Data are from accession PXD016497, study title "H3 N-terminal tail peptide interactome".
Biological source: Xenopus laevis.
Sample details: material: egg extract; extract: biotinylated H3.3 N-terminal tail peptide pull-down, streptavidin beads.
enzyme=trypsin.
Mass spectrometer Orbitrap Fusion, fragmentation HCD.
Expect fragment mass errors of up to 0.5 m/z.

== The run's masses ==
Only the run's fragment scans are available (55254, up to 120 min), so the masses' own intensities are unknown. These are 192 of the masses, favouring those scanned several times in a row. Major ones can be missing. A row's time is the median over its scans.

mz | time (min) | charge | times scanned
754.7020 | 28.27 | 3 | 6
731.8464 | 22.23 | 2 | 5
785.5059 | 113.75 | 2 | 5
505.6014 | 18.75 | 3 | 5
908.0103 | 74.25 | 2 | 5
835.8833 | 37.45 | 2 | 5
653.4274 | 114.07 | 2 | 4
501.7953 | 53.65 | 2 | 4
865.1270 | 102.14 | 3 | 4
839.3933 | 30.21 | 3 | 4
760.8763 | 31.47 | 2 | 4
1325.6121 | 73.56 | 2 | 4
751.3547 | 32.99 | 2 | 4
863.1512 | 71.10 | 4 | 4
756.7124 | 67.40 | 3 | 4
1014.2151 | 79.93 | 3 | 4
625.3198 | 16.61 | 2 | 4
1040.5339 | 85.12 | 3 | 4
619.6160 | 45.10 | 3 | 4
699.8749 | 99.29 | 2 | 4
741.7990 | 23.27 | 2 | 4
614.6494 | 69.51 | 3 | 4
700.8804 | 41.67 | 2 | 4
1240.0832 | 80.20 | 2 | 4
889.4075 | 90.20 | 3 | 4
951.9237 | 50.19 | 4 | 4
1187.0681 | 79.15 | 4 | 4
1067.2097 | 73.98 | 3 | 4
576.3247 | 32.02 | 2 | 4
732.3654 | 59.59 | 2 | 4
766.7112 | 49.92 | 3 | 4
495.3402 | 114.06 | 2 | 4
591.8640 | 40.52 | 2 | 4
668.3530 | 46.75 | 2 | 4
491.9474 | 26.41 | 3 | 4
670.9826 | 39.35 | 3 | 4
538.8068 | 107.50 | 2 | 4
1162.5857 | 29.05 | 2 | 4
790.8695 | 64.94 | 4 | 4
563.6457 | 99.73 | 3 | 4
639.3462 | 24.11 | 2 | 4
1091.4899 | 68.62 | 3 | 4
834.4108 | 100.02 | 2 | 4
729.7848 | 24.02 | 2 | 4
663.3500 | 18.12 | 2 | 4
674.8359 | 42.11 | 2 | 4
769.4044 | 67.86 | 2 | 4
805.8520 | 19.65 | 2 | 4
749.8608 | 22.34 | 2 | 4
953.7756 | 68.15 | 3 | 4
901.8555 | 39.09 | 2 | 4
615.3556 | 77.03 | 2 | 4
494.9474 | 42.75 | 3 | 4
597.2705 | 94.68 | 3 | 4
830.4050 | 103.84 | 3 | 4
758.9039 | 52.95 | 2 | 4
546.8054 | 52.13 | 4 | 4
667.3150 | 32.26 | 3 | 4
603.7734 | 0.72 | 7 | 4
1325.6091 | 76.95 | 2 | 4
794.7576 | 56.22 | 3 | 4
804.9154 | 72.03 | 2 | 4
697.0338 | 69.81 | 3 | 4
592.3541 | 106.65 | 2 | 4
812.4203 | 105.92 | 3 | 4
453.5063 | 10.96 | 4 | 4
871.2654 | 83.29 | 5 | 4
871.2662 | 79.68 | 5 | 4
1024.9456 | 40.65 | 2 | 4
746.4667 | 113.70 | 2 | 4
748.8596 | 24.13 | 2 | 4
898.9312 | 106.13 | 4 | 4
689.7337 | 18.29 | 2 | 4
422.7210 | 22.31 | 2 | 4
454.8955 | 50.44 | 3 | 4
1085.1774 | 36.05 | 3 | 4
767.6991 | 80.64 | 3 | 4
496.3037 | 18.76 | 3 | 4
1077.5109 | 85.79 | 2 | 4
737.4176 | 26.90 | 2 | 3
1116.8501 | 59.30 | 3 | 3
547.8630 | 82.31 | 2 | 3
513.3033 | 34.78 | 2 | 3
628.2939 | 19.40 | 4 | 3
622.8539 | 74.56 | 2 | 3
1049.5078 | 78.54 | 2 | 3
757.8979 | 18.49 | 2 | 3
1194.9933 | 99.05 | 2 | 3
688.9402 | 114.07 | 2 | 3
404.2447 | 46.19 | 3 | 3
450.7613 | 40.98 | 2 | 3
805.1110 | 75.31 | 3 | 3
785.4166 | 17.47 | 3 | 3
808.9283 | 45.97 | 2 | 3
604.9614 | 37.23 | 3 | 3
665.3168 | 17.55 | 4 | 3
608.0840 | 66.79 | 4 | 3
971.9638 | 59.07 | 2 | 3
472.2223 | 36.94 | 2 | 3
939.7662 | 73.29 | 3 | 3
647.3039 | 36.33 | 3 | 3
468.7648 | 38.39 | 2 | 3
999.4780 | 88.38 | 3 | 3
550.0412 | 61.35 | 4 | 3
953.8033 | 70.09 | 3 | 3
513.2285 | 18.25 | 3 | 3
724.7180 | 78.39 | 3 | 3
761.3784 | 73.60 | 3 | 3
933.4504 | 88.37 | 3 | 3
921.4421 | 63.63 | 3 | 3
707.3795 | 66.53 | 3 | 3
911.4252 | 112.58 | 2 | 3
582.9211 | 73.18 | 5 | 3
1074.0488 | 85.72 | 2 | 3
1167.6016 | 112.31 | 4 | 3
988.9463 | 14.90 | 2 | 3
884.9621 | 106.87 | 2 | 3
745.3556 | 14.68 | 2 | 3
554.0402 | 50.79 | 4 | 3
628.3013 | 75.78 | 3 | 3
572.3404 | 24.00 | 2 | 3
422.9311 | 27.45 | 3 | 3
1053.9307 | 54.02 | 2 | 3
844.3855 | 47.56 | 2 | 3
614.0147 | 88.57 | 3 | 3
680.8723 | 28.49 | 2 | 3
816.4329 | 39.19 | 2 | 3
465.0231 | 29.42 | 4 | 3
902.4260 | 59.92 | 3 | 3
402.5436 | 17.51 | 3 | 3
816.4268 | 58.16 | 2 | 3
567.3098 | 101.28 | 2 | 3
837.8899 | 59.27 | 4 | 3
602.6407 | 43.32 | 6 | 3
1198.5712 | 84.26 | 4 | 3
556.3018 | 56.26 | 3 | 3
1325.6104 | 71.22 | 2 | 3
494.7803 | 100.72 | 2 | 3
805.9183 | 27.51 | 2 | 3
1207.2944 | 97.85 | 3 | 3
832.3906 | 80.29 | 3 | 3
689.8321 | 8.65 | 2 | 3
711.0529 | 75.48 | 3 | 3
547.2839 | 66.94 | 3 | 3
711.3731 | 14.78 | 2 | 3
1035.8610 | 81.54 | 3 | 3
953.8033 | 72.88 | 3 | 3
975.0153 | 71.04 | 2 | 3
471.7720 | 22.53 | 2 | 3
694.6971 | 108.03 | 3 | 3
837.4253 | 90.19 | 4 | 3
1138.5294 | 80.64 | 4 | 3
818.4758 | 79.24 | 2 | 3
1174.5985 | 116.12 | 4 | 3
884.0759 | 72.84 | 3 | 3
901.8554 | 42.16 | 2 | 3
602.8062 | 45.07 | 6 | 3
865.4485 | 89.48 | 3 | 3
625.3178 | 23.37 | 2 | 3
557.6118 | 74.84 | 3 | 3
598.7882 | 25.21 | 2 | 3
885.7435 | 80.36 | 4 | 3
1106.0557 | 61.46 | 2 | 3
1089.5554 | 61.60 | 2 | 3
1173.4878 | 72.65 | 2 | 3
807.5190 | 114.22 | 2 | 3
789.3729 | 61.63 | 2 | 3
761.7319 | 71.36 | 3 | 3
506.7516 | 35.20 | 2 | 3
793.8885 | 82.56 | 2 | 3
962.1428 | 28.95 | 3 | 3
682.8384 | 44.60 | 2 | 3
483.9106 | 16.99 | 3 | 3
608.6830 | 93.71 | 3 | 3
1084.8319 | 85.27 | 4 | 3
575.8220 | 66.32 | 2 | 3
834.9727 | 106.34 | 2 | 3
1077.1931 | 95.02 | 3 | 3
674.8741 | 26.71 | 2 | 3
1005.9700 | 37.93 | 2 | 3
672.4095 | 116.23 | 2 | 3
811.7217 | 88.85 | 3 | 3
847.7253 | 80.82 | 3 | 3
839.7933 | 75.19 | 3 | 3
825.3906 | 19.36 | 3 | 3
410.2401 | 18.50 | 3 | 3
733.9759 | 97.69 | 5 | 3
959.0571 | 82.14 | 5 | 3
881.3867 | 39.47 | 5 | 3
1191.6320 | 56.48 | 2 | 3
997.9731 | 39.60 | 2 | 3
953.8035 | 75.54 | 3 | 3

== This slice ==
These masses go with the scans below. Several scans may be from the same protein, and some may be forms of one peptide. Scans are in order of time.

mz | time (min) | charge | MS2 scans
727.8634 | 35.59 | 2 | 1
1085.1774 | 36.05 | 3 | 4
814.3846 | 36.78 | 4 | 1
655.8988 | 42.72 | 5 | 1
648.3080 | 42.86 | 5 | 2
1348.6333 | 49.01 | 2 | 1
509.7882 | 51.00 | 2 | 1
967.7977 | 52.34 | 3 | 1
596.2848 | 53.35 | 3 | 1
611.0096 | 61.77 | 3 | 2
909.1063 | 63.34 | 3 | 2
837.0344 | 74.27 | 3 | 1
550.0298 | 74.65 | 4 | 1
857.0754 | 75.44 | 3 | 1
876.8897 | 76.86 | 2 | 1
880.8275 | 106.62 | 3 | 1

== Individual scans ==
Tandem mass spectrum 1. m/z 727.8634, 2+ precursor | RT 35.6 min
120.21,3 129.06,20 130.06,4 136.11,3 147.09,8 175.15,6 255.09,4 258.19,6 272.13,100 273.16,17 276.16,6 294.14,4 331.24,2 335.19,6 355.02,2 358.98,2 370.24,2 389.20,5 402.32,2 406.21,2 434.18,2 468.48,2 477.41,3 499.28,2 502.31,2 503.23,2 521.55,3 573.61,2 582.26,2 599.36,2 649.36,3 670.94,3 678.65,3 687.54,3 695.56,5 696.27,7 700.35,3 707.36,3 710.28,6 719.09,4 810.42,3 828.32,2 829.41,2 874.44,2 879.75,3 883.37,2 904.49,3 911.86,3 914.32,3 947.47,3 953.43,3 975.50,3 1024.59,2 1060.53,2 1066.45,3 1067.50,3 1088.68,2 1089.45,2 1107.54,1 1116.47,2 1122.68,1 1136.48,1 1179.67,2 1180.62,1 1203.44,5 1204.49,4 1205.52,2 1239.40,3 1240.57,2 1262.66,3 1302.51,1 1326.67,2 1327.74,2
Marked peaks: {"147.09": "y1 +K", "276.16": "y2 +E", "389.20": "y3 +I", "502.31": "y4 +L", "649.36": "y5 +M[+15.9949]", "1326.67": "y11", "707.36": "b6", "953.43": "b8 +VM[+15.9949]", "1066.45": "b9 +L", "1179.67": "b10 +I", "129.06": "y1-H2O", "258.19": "y2-H2O", "335.19": "a3", "120.21": "F immonium", "1180.62": "b10 isotope", "1327.74": "y11 isotope"}
Sequences that fit:
1. KSFNDDVM[+15.9949]LIEK: firm

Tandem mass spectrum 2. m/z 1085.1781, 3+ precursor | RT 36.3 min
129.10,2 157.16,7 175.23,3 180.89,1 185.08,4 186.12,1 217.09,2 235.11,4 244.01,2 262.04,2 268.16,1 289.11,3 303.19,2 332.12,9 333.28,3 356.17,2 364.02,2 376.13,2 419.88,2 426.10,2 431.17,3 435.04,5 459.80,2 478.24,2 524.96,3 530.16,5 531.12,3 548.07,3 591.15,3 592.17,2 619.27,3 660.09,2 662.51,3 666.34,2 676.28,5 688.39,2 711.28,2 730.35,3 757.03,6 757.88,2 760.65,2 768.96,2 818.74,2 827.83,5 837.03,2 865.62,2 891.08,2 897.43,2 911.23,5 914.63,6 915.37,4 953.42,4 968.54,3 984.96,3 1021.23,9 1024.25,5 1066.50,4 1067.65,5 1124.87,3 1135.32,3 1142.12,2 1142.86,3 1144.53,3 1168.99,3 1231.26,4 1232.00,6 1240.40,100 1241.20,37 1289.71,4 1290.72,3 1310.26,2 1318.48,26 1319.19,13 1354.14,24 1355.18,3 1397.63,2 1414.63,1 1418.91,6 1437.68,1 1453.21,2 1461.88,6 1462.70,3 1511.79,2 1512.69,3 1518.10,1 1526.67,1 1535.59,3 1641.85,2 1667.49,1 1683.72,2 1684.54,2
Marked peaks: {"175.23": "y1 +R", "303.19": "y3 +AG", "431.17": "y4 +Q", "688.39": "y6 +KE", "1683.72": "y15", "1021.23": "y18 2+ +GYH", "1142.12": "y20 2+ +IE", "1240.40": "y22 2+ +PV", "1289.71": "y23 2+ +V", "1318.48": "y24 2+ +G", "1354.14": "y25 2+ +A", "1461.88": "y27 2+ +SE", "185.08": "b2 +AI", "332.12": "b3 +M[+15.9949]", "548.07": "b5 +SE", "619.27": "b6 +A", "676.28": "b7 +G", "530.16": "b5-H2O", "953.42": "b10-H2O", "1684.54": "y15 isotope"}
Sequences that fit:
1. AIM[+15.9949]SEAGVPVIEGYHGDDQSDQHLKEQAGR: firm

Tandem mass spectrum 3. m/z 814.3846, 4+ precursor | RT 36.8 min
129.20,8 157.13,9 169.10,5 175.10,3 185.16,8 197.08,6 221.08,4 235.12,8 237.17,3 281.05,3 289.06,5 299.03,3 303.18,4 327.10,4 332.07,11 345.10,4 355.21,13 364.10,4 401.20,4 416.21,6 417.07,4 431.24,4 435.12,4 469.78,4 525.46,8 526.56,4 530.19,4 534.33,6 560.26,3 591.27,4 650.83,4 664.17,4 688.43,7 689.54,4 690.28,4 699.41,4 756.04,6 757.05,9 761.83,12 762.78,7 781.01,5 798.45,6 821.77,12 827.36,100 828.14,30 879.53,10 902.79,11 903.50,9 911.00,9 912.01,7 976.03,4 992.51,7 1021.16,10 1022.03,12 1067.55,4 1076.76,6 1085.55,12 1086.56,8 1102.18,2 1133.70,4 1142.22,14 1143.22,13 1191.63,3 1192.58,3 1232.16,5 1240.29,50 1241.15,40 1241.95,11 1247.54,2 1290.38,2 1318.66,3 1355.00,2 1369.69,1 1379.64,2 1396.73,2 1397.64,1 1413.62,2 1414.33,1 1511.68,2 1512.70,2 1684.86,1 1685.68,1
Marked peaks: {"175.10": "y1 +R", "303.18": "y3 +AG", "431.24": "y4 +Q", "560.26": "y5 +E", "688.43": "y6 +K", "469.78": "y8 2+ +HL", "1396.73": "y12", "1511.68": "y13 +D", "911.00": "y16 2+ +HGD", "992.51": "y17 2+ +Y", "1021.16": "y18 2+ +G", "1142.22": "y20 2+ +IE", "761.83": "y20 3+", "1191.63": "y21 2+ +V", "1240.29": "y22 2+ +P", "827.36": "y22 3+", "879.53": "y24 3+ +GV", "185.16": "b2 +AI", "332.07": "b3 +M[+15.9949]", "530.19": "b5-H2O", "157.13": "a2 or y1-H2O", "902.79": "y25 3+ or y16-NH3 2+", "1085.55": "y19 2+ or b21-H2O 2+", "689.54": "y6 isotope", "1397.64": "y12 isotope", "1512.70": "y13 isotope"}
Sequences that fit:
1. AIM[+15.9949]SEAGVPVIEGYHGDDQSDQHLKEQAGR picked at isotope +1: good

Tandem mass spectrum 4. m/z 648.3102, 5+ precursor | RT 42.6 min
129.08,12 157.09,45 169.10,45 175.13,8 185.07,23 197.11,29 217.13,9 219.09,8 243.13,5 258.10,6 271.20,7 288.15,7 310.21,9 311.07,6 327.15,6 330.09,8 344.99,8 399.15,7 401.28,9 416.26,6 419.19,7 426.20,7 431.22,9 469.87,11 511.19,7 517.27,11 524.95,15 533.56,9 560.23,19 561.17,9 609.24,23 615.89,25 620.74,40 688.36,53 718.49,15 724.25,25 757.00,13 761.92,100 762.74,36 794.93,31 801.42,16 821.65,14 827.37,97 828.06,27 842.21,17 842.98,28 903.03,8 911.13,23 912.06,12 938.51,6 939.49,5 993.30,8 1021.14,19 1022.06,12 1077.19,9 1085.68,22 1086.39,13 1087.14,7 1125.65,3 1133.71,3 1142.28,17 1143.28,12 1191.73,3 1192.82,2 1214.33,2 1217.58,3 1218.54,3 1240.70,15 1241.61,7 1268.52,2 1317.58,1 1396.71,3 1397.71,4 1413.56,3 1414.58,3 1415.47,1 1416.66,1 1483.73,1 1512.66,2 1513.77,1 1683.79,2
Compared with scan 2, the neutral mass is about 16.00 Da lighter. The peaks in common include scan 2's b2, y1, y4, y6, y15, y18 2+ and y20 2+.
Marked peaks: {"175.13": "y1 +R", "431.22": "y4 +QAG", "560.23": "y5 +E", "688.36": "y6 +K", "344.99": "y6 2+", "801.42": "y7 +L", "401.28": "y7 2+", "938.51": "y8 +H", "469.87": "y8 2+", "1268.52": "y11 +SDQ", "1396.71": "y12 +Q", "1683.79": "y15 +GDD", "842.21": "y15 2+", "911.13": "y16 2+ +H", "1021.14": "y18 2+ +GY", "1085.68": "y19 2+ +E", "724.25": "y19 3+", "1142.28": "y20 2+ +I", "761.92": "y20 3+", "1191.73": "y21 2+ +V", "794.93": "y21 3+", "827.37": "y22 3+ +P", "903.03": "y25 3+ +AGV", "185.07": "b2 +AI", "1086.39": "b21 2+", "288.15": "a3", "157.09": "a2 or y1-H2O", "561.17": "y5 isotope"}
Sequences that fit:
1. AIMSEAGVPVIEGYHGDDQSDQHLKEQAGR: firm

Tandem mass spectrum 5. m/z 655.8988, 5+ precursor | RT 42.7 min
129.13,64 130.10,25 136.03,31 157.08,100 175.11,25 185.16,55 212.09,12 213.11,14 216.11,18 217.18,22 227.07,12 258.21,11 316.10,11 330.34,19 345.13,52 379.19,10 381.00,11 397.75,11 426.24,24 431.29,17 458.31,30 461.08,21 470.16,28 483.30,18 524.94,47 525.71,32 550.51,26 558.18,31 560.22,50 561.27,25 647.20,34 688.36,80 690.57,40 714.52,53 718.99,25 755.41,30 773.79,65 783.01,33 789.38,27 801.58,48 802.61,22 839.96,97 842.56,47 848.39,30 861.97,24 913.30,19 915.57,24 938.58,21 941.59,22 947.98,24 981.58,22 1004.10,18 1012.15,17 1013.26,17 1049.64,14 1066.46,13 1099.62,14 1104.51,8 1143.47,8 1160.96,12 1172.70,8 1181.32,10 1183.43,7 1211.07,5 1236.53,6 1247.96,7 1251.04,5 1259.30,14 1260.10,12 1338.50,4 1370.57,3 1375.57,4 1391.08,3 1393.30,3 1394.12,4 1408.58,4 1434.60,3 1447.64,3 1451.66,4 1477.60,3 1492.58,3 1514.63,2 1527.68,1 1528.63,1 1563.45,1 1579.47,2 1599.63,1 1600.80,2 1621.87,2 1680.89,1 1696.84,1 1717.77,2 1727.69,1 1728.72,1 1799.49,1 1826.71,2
Relative to scan 4, the neutral mass is about 37.94 Da heavier. The peaks in common include scan 4's y4, y5, y6, y6 2+, y7, y8, y8 2+ and y15 2+. Moved by the same mass, divided by the ion's charge: scan 4's y19 2+ to 1104.51, y22 3+ to 839.96, y25 3+ to 915.57.
Marked peaks: {"175.11": "y1 +R", "431.29": "y4 +QAG", "216.11": "y4 2+", "560.22": "y5 +E", "688.36": "y6 +K", "345.13": "y6 2+", "801.58": "y7 +L", "938.58": "y8 +H", "470.16": "y8 2+", "1066.46": "y9 +Q", "842.56": "y15 2+", "1104.51": "y19 2+", "1259.30": "y22 2+ +PVI", "839.96": "y22 3+", "915.57": "y25 3+ +AGV", "185.16": "b2 +AI", "316.10": "b3 +M", "1049.64": "y9-NH3", "1012.15": "y18-H2O 2+", "157.08": "a2 or y1-H2O", "136.03": "Y immonium", "561.27": "y5 isotope", "802.61": "y7 isotope"}
Sequences that fit:
1. AIMSEAGVPVIEGYHGDDQSDQHLKEQAGR with a calcium ion in place of two protons (+37.947 Da) (unlocalised): good

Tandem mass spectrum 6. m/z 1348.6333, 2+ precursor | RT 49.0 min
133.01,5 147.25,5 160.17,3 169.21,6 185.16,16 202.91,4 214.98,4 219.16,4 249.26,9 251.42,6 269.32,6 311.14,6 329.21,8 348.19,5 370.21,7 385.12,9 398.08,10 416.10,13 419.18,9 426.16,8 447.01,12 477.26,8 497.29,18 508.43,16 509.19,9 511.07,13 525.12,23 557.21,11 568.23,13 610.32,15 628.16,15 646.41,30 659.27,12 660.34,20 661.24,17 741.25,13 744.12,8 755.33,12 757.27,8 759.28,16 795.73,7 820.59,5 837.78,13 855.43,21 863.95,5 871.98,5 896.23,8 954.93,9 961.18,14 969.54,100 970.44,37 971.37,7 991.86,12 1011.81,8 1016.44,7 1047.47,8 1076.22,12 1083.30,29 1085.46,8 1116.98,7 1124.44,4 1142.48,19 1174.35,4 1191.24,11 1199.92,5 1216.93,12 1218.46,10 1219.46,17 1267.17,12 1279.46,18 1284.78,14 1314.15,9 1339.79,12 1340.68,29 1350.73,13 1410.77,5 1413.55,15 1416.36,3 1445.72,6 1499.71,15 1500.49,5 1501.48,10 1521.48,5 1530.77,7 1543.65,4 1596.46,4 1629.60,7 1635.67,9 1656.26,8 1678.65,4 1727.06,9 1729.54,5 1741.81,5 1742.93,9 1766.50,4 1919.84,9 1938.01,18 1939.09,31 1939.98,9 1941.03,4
Compared with scan 4, this peptide measures about 541.26 Da lighter. Recurring here: that scan's b2. Moved by the same mass: that scan's y6 to 147.25 (y1 here), y12 to 855.43 (y7 here), y15 to 1142.48 (y10 here).
Marked peaks: {"147.25": "y1 +K", "525.12": "y4 +QHL", "855.43": "y7 +QSD", "1085.46": "y9 +DD", "1142.48": "y10 +G", "1279.46": "y11 +H", "1499.71": "y13 +GY", "1741.81": "y15 +IE", "1938.01": "y17 +PV", "969.54": "y17 2+", "1047.47": "y19 2+ +GV", "1083.30": "y20 2+ +A", "1191.24": "y22 2+ +SE", "185.16": "b2 +AI", "660.34": "b7", "759.28": "b8 +V", "863.95": "b17 2+", "1124.44": "y10-H2O", "1919.84": "y17-H2O", "385.12": "b4-H2O", "741.25": "b8-H2O", "1339.79": "prec-H2O 2+"}
Sequences that fit:
1. AIMSEAGVPVIEGYHGDDQSDQHLK: firm

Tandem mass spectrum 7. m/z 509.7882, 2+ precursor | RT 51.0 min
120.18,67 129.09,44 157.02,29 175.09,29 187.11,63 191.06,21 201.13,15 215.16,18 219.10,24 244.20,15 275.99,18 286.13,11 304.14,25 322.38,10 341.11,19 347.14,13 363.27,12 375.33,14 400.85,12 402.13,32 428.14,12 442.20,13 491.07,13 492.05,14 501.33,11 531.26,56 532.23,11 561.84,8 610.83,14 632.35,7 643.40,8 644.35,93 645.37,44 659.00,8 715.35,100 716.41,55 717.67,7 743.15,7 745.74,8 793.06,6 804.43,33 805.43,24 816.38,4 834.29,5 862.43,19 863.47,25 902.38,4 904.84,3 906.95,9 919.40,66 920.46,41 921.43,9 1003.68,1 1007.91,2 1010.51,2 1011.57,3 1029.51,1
Marked peaks: {"175.09": "y1 +R", "402.13": "y3 +NI", "531.26": "y4 +E", "644.35": "y5 +L", "715.35": "y6 +A", "862.43": "y7 +F", "919.40": "y8 +G", "157.02": "b2 +VG", "304.14": "b3 +F", "902.38": "y8-NH3", "286.13": "b3-H2O", "129.09": "a2", "275.99": "a3", "347.14": "a4", "816.38": "a8", "120.18": "F immonium", "532.23": "y4 isotope", "645.37": "y5 isotope", "716.41": "y6 isotope", "920.46": "y8 isotope"}
Sequences that fit:
1. VGFALENIR: firm

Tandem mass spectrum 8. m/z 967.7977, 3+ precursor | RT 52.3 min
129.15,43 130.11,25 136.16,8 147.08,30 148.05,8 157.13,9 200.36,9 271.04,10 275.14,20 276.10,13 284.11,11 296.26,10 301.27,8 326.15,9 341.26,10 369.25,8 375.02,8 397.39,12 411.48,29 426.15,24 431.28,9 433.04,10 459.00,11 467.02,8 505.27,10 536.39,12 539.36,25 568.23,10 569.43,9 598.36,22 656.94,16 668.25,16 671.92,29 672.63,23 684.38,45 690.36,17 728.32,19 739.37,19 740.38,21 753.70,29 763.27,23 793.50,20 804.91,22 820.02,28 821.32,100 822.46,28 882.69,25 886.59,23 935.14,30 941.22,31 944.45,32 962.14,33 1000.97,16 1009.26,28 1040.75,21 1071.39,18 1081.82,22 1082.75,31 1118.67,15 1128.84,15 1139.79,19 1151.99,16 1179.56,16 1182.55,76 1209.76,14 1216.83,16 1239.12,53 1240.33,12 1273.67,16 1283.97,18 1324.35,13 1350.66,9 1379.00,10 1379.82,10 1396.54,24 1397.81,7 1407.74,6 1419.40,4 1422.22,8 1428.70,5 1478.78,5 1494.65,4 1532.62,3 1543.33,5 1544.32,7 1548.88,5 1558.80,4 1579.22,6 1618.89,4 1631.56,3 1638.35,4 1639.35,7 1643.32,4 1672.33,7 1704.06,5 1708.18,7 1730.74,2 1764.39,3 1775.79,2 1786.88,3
Marked peaks: {"147.08": "y1 +K", "275.14": "y2 +K", "426.15": "y3 +C[+47.9847]", "539.36": "y4 +L", "668.25": "y5 +E", "739.37": "y6 +A", "886.59": "y7 +F", "882.69": "y15 2+", "740.38": "y19 3+", "301.27": "b3 +RSG", "684.38": "b7", "821.32": "b8 +H", "411.48": "b8 2+", "598.36": "b12 2+", "671.92": "b13 2+ +F", "728.32": "b14 2+ +L", "944.45": "b18 2+", "1081.82": "b20 2+ +EF", "1182.55": "b22 2+ +AE", "1428.70": "y12-H2O", "284.11": "b3-NH3", "935.14": "b18-H2O 2+", "129.15": "a1", "793.50": "a8", "962.14": "prec-H2O 3+", "136.16": "Y immonium", "822.46": "b8 isotope"}
Sequences that fit:
1. RSGAQAIHPGYGFLSENTEFAELC[+47.9847]KK: good

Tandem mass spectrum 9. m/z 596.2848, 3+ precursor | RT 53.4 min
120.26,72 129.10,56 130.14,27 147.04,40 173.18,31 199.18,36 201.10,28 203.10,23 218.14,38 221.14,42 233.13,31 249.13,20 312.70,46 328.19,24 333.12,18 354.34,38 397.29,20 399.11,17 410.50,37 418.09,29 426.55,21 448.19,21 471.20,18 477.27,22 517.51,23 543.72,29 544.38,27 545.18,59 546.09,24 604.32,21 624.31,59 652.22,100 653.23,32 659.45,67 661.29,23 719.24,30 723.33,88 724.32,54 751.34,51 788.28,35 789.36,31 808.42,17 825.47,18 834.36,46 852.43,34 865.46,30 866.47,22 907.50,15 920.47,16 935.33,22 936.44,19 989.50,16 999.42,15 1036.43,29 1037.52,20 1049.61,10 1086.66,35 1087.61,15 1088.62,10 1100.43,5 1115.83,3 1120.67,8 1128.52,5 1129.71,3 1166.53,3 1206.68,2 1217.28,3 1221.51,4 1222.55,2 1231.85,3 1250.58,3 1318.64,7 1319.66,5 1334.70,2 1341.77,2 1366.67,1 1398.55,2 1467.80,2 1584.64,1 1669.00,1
Marked peaks: {"147.04": "y1 +K", "218.14": "y2 +A", "333.12": "y3 +D", "545.18": "y5 +PD", "788.28": "y7 +EN", "935.33": "y8 +F", "1036.43": "y9 +T", "652.22": "b6", "751.34": "b7 +V", "852.43": "b8 +T", "426.55": "b8 2+", "999.42": "b9 +F", "1128.52": "b10 +E", "129.10": "y1-H2O", "201.10": "y2-NH3", "834.36": "b8-H2O", "477.27": "a5", "624.31": "a6", "723.33": "a7", "448.19": "y4 or b4", "661.29": "b12-H2O 2+ or y12-H2O 2+", "546.09": "y5 isotope", "653.23": "b6 isotope", "1037.52": "y9 isotope", "1129.71": "b10 isotope"}
Sequences that fit:
1. SRGFGFVTFENPDDAK: firm

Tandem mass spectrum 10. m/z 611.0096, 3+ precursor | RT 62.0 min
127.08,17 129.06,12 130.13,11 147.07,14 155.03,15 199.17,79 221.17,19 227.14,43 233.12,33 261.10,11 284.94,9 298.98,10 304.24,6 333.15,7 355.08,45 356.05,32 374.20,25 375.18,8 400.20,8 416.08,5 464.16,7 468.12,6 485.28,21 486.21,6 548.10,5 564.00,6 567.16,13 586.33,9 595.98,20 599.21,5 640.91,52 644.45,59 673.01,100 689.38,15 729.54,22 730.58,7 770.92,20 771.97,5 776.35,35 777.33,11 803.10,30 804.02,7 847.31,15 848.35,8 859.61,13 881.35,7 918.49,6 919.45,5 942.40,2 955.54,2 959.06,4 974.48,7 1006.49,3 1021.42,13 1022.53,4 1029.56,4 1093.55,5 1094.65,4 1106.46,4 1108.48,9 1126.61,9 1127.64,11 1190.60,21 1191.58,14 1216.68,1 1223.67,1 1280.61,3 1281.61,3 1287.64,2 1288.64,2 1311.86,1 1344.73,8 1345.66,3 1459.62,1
Marked peaks: {"147.07": "y1 +K", "464.16": "y4 +M[+15.9949]GI", "233.12": "y4 2+", "1006.49": "y9", "1093.55": "y10 +S", "1190.60": "y11 +P", "595.98": "y11 2+", "1287.64": "y12 +P", "644.45": "y12 2+", "1344.73": "y13 +G", "673.01": "y13 2+", "729.54": "y14 2+ +I", "803.10": "y15 2+ +F", "859.61": "y16 2+ +I", "227.14": "b2 +II", "374.20": "b3 +F", "129.06": "y1-H2O", "199.17": "a2", "375.18": "b3 isotope", "1094.65": "y10 isotope", "1191.58": "y11 isotope", "1288.64": "y12 isotope", "1345.66": "y13 isotope"}
Sequences that fit:
1. IIFIGPPSSAIRDM[+15.9949]GIK: firm

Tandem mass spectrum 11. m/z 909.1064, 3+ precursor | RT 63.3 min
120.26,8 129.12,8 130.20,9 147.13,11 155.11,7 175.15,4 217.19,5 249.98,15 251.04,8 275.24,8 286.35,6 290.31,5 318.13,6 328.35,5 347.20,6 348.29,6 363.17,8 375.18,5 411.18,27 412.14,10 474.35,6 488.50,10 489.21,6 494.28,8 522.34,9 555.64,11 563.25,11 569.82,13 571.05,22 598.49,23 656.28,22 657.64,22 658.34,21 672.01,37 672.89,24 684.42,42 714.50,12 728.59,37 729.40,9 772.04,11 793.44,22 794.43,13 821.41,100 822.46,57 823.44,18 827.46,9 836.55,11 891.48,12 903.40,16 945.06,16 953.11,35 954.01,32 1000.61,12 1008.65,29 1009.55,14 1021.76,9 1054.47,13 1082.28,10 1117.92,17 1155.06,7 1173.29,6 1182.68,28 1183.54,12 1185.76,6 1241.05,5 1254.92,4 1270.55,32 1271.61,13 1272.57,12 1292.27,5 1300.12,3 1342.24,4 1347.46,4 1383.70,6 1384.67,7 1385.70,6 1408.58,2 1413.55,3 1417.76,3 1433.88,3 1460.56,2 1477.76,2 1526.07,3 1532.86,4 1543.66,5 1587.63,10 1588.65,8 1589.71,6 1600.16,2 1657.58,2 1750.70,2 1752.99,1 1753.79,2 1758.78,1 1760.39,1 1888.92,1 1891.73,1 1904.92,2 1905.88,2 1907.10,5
Compared with scan 8, the neutral mass is about 176.07 Da lighter. Recurring here: scan 8's b7, b8, b8 2+, b12 2+, b13 2+, b14 2+, b20 2+ and y1. Moved by the same mass: that scan's y3 to 249.98 (y2 here), y4 to 363.17 (y3 here), y6 to 563.25 (y5 here).
Marked peaks: {"147.13": "y1 +K", "249.98": "y2 +C", "363.17": "y3 +L", "563.25": "y5 +AE", "1054.47": "y9", "1270.55": "y11 +SE", "1383.70": "y12 +L", "1587.63": "y14 +GF", "1750.70": "y15 +Y", "1904.92": "y17 +PG", "953.11": "y17 2+", "1021.76": "y18 2+ +H", "571.05": "b6", "286.35": "b6 2+", "684.42": "b7 +I", "821.41": "b8 +H", "411.18": "b8 2+", "488.50": "b10 2+ +PG", "569.82": "b11 2+ +Y", "598.49": "b12 2+ +G", "672.01": "b13 2+ +F", "728.59": "b14 2+ +L", "772.04": "b15 2+ +S", "836.55": "b16 2+ +E", "1008.65": "b19 2+ +NTE", "1082.28": "b20 2+ +F", "1117.92": "b21 2+ +A", "130.20": "y1-NH3", "474.35": "y4-H2O", "827.46": "b16-H2O 2+", "656.28": "a7", "793.44": "a8", "129.12": "a1 or y1-H2O", "903.40": "prec-H2O 3+", "120.26": "F immonium", "822.46": "b8 isotope", "1271.61": "y11 isotope", "1588.65": "y14 isotope", "1905.88": "y17 isotope"}
Sequences that fit:
1. RSGAQAIHPGYGFLSENTEFAELCK: firm

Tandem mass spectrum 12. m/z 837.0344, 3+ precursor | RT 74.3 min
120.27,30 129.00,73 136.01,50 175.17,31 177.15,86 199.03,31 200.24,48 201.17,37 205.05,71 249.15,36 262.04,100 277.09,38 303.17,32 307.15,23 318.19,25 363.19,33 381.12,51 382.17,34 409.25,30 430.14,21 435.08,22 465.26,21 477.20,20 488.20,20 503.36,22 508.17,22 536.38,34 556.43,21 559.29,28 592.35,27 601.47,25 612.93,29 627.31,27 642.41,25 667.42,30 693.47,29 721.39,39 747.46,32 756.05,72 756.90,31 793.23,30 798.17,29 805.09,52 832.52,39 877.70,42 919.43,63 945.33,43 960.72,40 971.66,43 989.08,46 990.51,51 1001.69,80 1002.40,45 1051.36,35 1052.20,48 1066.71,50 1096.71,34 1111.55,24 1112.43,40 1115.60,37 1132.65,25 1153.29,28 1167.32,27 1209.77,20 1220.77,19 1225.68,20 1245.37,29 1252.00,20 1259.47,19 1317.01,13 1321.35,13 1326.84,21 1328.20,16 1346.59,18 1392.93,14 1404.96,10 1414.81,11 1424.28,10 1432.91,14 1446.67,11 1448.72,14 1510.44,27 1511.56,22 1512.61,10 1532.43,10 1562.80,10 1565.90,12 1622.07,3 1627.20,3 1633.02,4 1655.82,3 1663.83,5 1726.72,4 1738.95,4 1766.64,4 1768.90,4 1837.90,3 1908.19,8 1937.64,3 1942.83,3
Marked peaks: {"318.19": "y3 +NGK", "465.26": "y4 +M[+15.9949]", "536.38": "y5 +A", "667.42": "y6 +M", "798.17": "y7 +M", "435.08": "y8 2+ +A", "1112.43": "y10 +KD", "592.35": "y11 2+ +A", "1510.44": "y14 +PDD", "756.05": "y14 2+", "877.70": "y16 2+ +EN", "1001.69": "y18 2+ +TF", "1051.36": "y19 2+ +V", "205.05": "b2 +GF", "262.04": "b3 +G", "409.25": "b4 +F", "508.17": "b5 +V", "1096.71": "b20 2+", "129.00": "y1-H2O", "177.15": "a2", "1153.29": "y21 2+ or b21 2+", "120.27": "F immonium", "1511.56": "y14 isotope"}
Sequences that fit:
1. GFGFVTFENPDDAKDAMMAM[+15.9949]NGK: firm

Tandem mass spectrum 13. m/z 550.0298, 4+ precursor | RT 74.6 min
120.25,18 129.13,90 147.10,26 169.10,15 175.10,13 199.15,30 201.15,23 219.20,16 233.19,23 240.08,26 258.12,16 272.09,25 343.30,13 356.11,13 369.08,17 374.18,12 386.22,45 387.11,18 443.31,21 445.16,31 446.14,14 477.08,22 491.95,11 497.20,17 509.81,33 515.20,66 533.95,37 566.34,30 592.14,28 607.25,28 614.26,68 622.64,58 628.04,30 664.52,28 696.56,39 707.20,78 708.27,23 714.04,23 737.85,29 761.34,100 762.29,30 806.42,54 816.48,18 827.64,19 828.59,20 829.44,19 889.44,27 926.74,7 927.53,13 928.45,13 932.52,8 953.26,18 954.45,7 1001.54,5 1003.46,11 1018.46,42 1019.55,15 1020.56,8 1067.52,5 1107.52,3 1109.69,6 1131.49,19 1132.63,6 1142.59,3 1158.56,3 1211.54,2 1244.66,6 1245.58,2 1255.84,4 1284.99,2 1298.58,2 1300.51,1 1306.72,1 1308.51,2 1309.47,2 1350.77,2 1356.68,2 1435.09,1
Against scan 1, the neutral mass is about 742.38 Da heavier. Recurring here: scan 1's b6 and b8. Shifted by that mass: that scan's y1 to 889.44 (y7 here), y2 to 1018.46 (y8 here), y3 to 1131.49 (y9 here), y4 to 1244.66 (y10 here).
Marked peaks: {"175.10": "y1 +R", "272.09": "y2 +P", "386.22": "y3 +N", "515.20": "y4 +E", "258.12": "y4 2+", "614.26": "y5 +V", "761.34": "y6 +F", "889.44": "y7 +K", "445.16": "y7 2+", "1018.46": "y8 +E", "509.81": "y8 2+", "1131.49": "y9 +I", "566.34": "y9 2+", "1244.66": "y10 +L", "622.64": "y10 2+", "696.56": "y11 2+ +M[+15.9949]", "592.14": "b5", "707.20": "b6 +D", "806.42": "b7 +V", "953.26": "b8 +M[+15.9949]", "533.95": "b9 2+ +L", "1308.51": "b11 +IE", "369.08": "y3-NH3", "497.20": "y4-H2O", "1001.54": "y8-NH3", "477.08": "b8 2+ or b4", "1003.46": "b17-NH3 2+ or b17-H2O 2+", "708.27": "b6 isotope", "762.29": "y6 isotope", "1019.55": "y8 isotope", "1132.63": "y9 isotope", "1245.58": "y10 isotope", "1309.47": "b11 isotope"}
Sequences that fit:
1. KSFNDDVM[+15.9949]LIEKFVENPR: firm

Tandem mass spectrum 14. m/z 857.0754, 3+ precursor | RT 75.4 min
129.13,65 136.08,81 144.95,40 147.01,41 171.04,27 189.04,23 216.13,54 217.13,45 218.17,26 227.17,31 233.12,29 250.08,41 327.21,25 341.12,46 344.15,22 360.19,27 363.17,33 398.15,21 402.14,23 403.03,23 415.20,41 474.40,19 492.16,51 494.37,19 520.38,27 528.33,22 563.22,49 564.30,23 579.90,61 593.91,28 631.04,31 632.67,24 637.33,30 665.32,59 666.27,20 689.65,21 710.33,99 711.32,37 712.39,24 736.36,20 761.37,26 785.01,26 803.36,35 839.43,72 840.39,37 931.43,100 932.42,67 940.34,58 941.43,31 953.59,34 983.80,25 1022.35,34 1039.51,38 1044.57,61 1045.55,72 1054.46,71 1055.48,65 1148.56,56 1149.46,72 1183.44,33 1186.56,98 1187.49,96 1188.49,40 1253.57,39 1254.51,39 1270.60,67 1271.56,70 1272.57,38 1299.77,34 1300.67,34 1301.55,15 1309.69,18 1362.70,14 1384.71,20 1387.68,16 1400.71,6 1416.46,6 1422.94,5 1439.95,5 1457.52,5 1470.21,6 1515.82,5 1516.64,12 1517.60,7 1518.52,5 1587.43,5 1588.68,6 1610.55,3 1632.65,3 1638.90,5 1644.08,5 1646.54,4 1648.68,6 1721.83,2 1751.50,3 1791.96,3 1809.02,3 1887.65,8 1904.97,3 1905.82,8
Relative to scan 11, the neutral mass is about 156.09 Da lighter. Recurring here: scan 11's y1, y2, y3, y5, y9, y11 and y17. Moved by the same mass, divided by the ion's charge: scan 11's b6 to 415.20 (b5 here), b7 to 528.33 (b6 here), b8 to 665.32 (b7 here), b12 2+ to 520.38 (b11 2+ here), b13 2+ to 593.91 (b12 2+ here).
Marked peaks: {"147.01": "y1 +K", "250.08": "y2 +C", "363.17": "y3 +L", "492.16": "y4 +E", "563.22": "y5 +A", "710.33": "y6 +F", "839.43": "y7 +E", "940.34": "y8 +T", "1054.46": "y9 +N", "1183.44": "y10 +E", "1270.60": "y11 +S", "1904.97": "y17", "144.95": "b2 +SG", "216.13": "b3 +A", "344.15": "b4 +Q", "415.20": "b5 +A", "528.33": "b6 +I", "665.32": "b7 +H", "520.38": "b11 2+", "1186.56": "b12 +F", "593.91": "b12 2+", "1299.77": "b13 +L", "1515.82": "b15 +SE", "129.13": "y1-H2O", "233.12": "y2-NH3", "327.21": "b4-NH3", "398.15": "b5-NH3", "1039.51": "b11 or b20 2+", "136.08": "Y immonium", "564.30": "y5 isotope", "666.27": "b7 isotope", "711.32": "y6 isotope", "840.39": "y7 isotope", "941.43": "y8 isotope", "1300.67": "b13 isotope"}
Sequences that fit:
1. SGAQAIHPGYGFLSENTEFAELCK: firm

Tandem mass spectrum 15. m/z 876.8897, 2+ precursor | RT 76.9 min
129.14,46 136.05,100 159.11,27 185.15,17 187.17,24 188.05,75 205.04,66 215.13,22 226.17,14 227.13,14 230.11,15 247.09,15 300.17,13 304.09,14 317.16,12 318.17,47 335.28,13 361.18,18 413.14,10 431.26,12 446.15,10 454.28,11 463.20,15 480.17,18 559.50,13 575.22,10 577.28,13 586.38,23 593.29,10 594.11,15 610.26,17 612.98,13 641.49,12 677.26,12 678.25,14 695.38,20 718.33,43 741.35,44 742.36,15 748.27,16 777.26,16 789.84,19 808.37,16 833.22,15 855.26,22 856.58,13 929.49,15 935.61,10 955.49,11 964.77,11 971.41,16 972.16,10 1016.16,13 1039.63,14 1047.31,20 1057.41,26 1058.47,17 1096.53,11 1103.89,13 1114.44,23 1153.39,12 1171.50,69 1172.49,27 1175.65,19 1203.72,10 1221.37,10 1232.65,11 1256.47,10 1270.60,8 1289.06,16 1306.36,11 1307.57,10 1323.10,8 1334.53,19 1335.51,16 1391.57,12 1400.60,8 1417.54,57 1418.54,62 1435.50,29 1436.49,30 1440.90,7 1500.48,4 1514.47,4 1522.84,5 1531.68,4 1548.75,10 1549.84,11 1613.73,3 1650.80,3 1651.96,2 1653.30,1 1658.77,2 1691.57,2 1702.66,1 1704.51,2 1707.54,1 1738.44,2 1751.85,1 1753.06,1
Marked peaks: {"205.04": "y1 +W", "318.17": "y2 +I", "955.49": "y9", "300.17": "b3 +KGN", "463.20": "b4 +Y", "610.26": "b5 +F", "741.35": "b6 +M", "855.26": "b8 +GG", "1057.41": "b10 +SD", "1114.44": "b11 +G", "1171.50": "b12 +G", "586.38": "b12 2+", "1334.53": "b13 +Y", "1435.50": "b14 +T", "718.33": "b14 2+", "1548.75": "b15 +I", "188.05": "y1-NH3", "446.15": "b4-NH3", "593.29": "b5-NH3", "1096.53": "b11-H2O", "1153.39": "b12-H2O", "1417.54": "b14-H2O", "1418.54": "b14-NH3", "1531.68": "b15-NH3", "136.05": "Y immonium", "159.11": "W immonium", "742.36": "b6 isotope", "1058.47": "b10 isotope", "1172.49": "b12 isotope", "1335.51": "b13 isotope", "1436.49": "b14 isotope", "1549.84": "b15 isotope"}
Sequences that fit:
1. KGNYFMGGSDGGYTIW: firm

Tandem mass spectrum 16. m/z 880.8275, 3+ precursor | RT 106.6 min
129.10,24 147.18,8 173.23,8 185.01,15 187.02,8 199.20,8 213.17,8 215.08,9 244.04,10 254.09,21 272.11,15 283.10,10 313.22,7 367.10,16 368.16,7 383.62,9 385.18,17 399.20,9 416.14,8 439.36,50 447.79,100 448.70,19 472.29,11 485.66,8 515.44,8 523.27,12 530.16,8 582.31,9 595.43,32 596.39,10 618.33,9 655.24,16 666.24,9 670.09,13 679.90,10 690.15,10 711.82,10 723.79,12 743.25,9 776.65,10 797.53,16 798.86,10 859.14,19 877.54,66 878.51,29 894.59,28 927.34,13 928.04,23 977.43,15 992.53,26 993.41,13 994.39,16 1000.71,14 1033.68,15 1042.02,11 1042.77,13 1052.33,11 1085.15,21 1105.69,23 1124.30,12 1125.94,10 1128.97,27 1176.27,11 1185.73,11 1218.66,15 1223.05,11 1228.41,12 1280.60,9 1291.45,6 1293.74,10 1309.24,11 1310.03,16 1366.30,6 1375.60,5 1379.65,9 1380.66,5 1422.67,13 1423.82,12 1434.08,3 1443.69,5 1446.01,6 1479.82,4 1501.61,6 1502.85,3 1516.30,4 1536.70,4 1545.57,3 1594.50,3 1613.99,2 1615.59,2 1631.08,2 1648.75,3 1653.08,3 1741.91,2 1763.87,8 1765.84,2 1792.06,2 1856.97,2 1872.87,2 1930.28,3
Marked peaks: {"595.43": "y5", "877.54": "y8 +PGK", "439.36": "y8 2+", "992.53": "y9 +D", "1105.69": "y10 +I", "1218.66": "y11 +L", "859.14": "y16 2+", "928.04": "y17 2+ +H", "977.43": "y18 2+ +V", "1042.02": "y19 2+ +E", "1085.15": "y20 2+ +S", "723.79": "y20 3+", "185.01": "b2 +[+42.0106]-AA", "272.11": "b3 +S", "472.29": "b5 +LS", "655.24": "b13 2+", "1422.67": "b14 +L", "711.82": "b14 2+", "1648.75": "b16 +LI", "1763.87": "b17 +D", "1176.27": "y22-H2O 2+", "254.09": "b3-H2O", "582.31": "b12-H2O 2+", "244.04": "a3", "367.10": "b4-H2O or y3-H2O", "385.18": "b4 or y3", "1128.97": "y21 2+ or b22 2+", "596.39": "y5 isotope", "878.51": "y8 isotope", "1423.82": "b14 isotope"}
Sequences that fit:
1. [+42.0106]-AASLSSEVHSLGQLLIDPGKPLPLR: firm

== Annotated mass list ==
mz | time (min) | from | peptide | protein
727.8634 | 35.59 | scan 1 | KSFNDDVM[+15.9949]LIEK | mccc1.S
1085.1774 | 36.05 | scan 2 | AIM[+15.9949]SEAGVPVIEGYHGDDQSDQHLKEQAGR | mccc1.S
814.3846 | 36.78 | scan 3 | AIM[+15.9949]SEAGVPVIEGYHGDDQSDQHLKEQAGR picked at isotope +1 | mccc1.S
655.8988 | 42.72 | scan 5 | AIMSEAGVPVIEGYHGDDQSDQHLKEQAGR and a calcium ion in place of two protons (+37.947 Da), position not fixed by the fragments | mccc1.S
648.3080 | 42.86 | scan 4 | AIMSEAGVPVIEGYHGDDQSDQHLKEQAGR | mccc1.S
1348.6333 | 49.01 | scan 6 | AIMSEAGVPVIEGYHGDDQSDQHLK | mccc1.S
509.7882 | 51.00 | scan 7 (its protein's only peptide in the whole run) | VGFALENIR | wbp11.S (rests on one peptide)
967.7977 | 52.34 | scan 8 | RSGAQAIHPGYGFLSENTEFAELC[+47.9847]KK | mccc1.S
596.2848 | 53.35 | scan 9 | SRGFGFVTFENPDDAK | cirbp-b
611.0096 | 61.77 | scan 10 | IIFIGPPSSAIRDM[+15.9949]GIK | mccc1.S
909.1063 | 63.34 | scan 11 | RSGAQAIHPGYGFLSENTEFAELCK | mccc1.S
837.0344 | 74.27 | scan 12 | GFGFVTFENPDDAKDAMMAM[+15.9949]NGK | cirbp-b
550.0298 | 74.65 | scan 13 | KSFNDDVM[+15.9949]LIEKFVENPR | mccc1.S
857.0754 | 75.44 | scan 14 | SGAQAIHPGYGFLSENTEFAELCK | mccc1.S
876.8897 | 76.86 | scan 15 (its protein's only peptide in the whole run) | KGNYFMGGSDGGYTIW | DAZ-associated protein 2 (A0A974DRT0) (rests on one peptide)
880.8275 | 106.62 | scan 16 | [+42.0106]-AASLSSEVHSLGQLLIDPGKPLPLR | dohh

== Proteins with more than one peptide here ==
- Scans 1, 2, 3, 4, 5, 6, 8, 10, 11, 13 and 14: 8 peptides of Methylcrotonoyl-CoA carboxylase subunit alpha, mitochondrial (mccc1.S, Q6GMB7). These scans cover residues 113-138, 141-157, 162-191 and 231-248 of its 716 residues.
- Scans 9 and 12: 2 peptides of Cold-inducible RNA-binding protein B (cirbp-b, Q9DED4). These scans cover residues 45-69 of its 166 residues.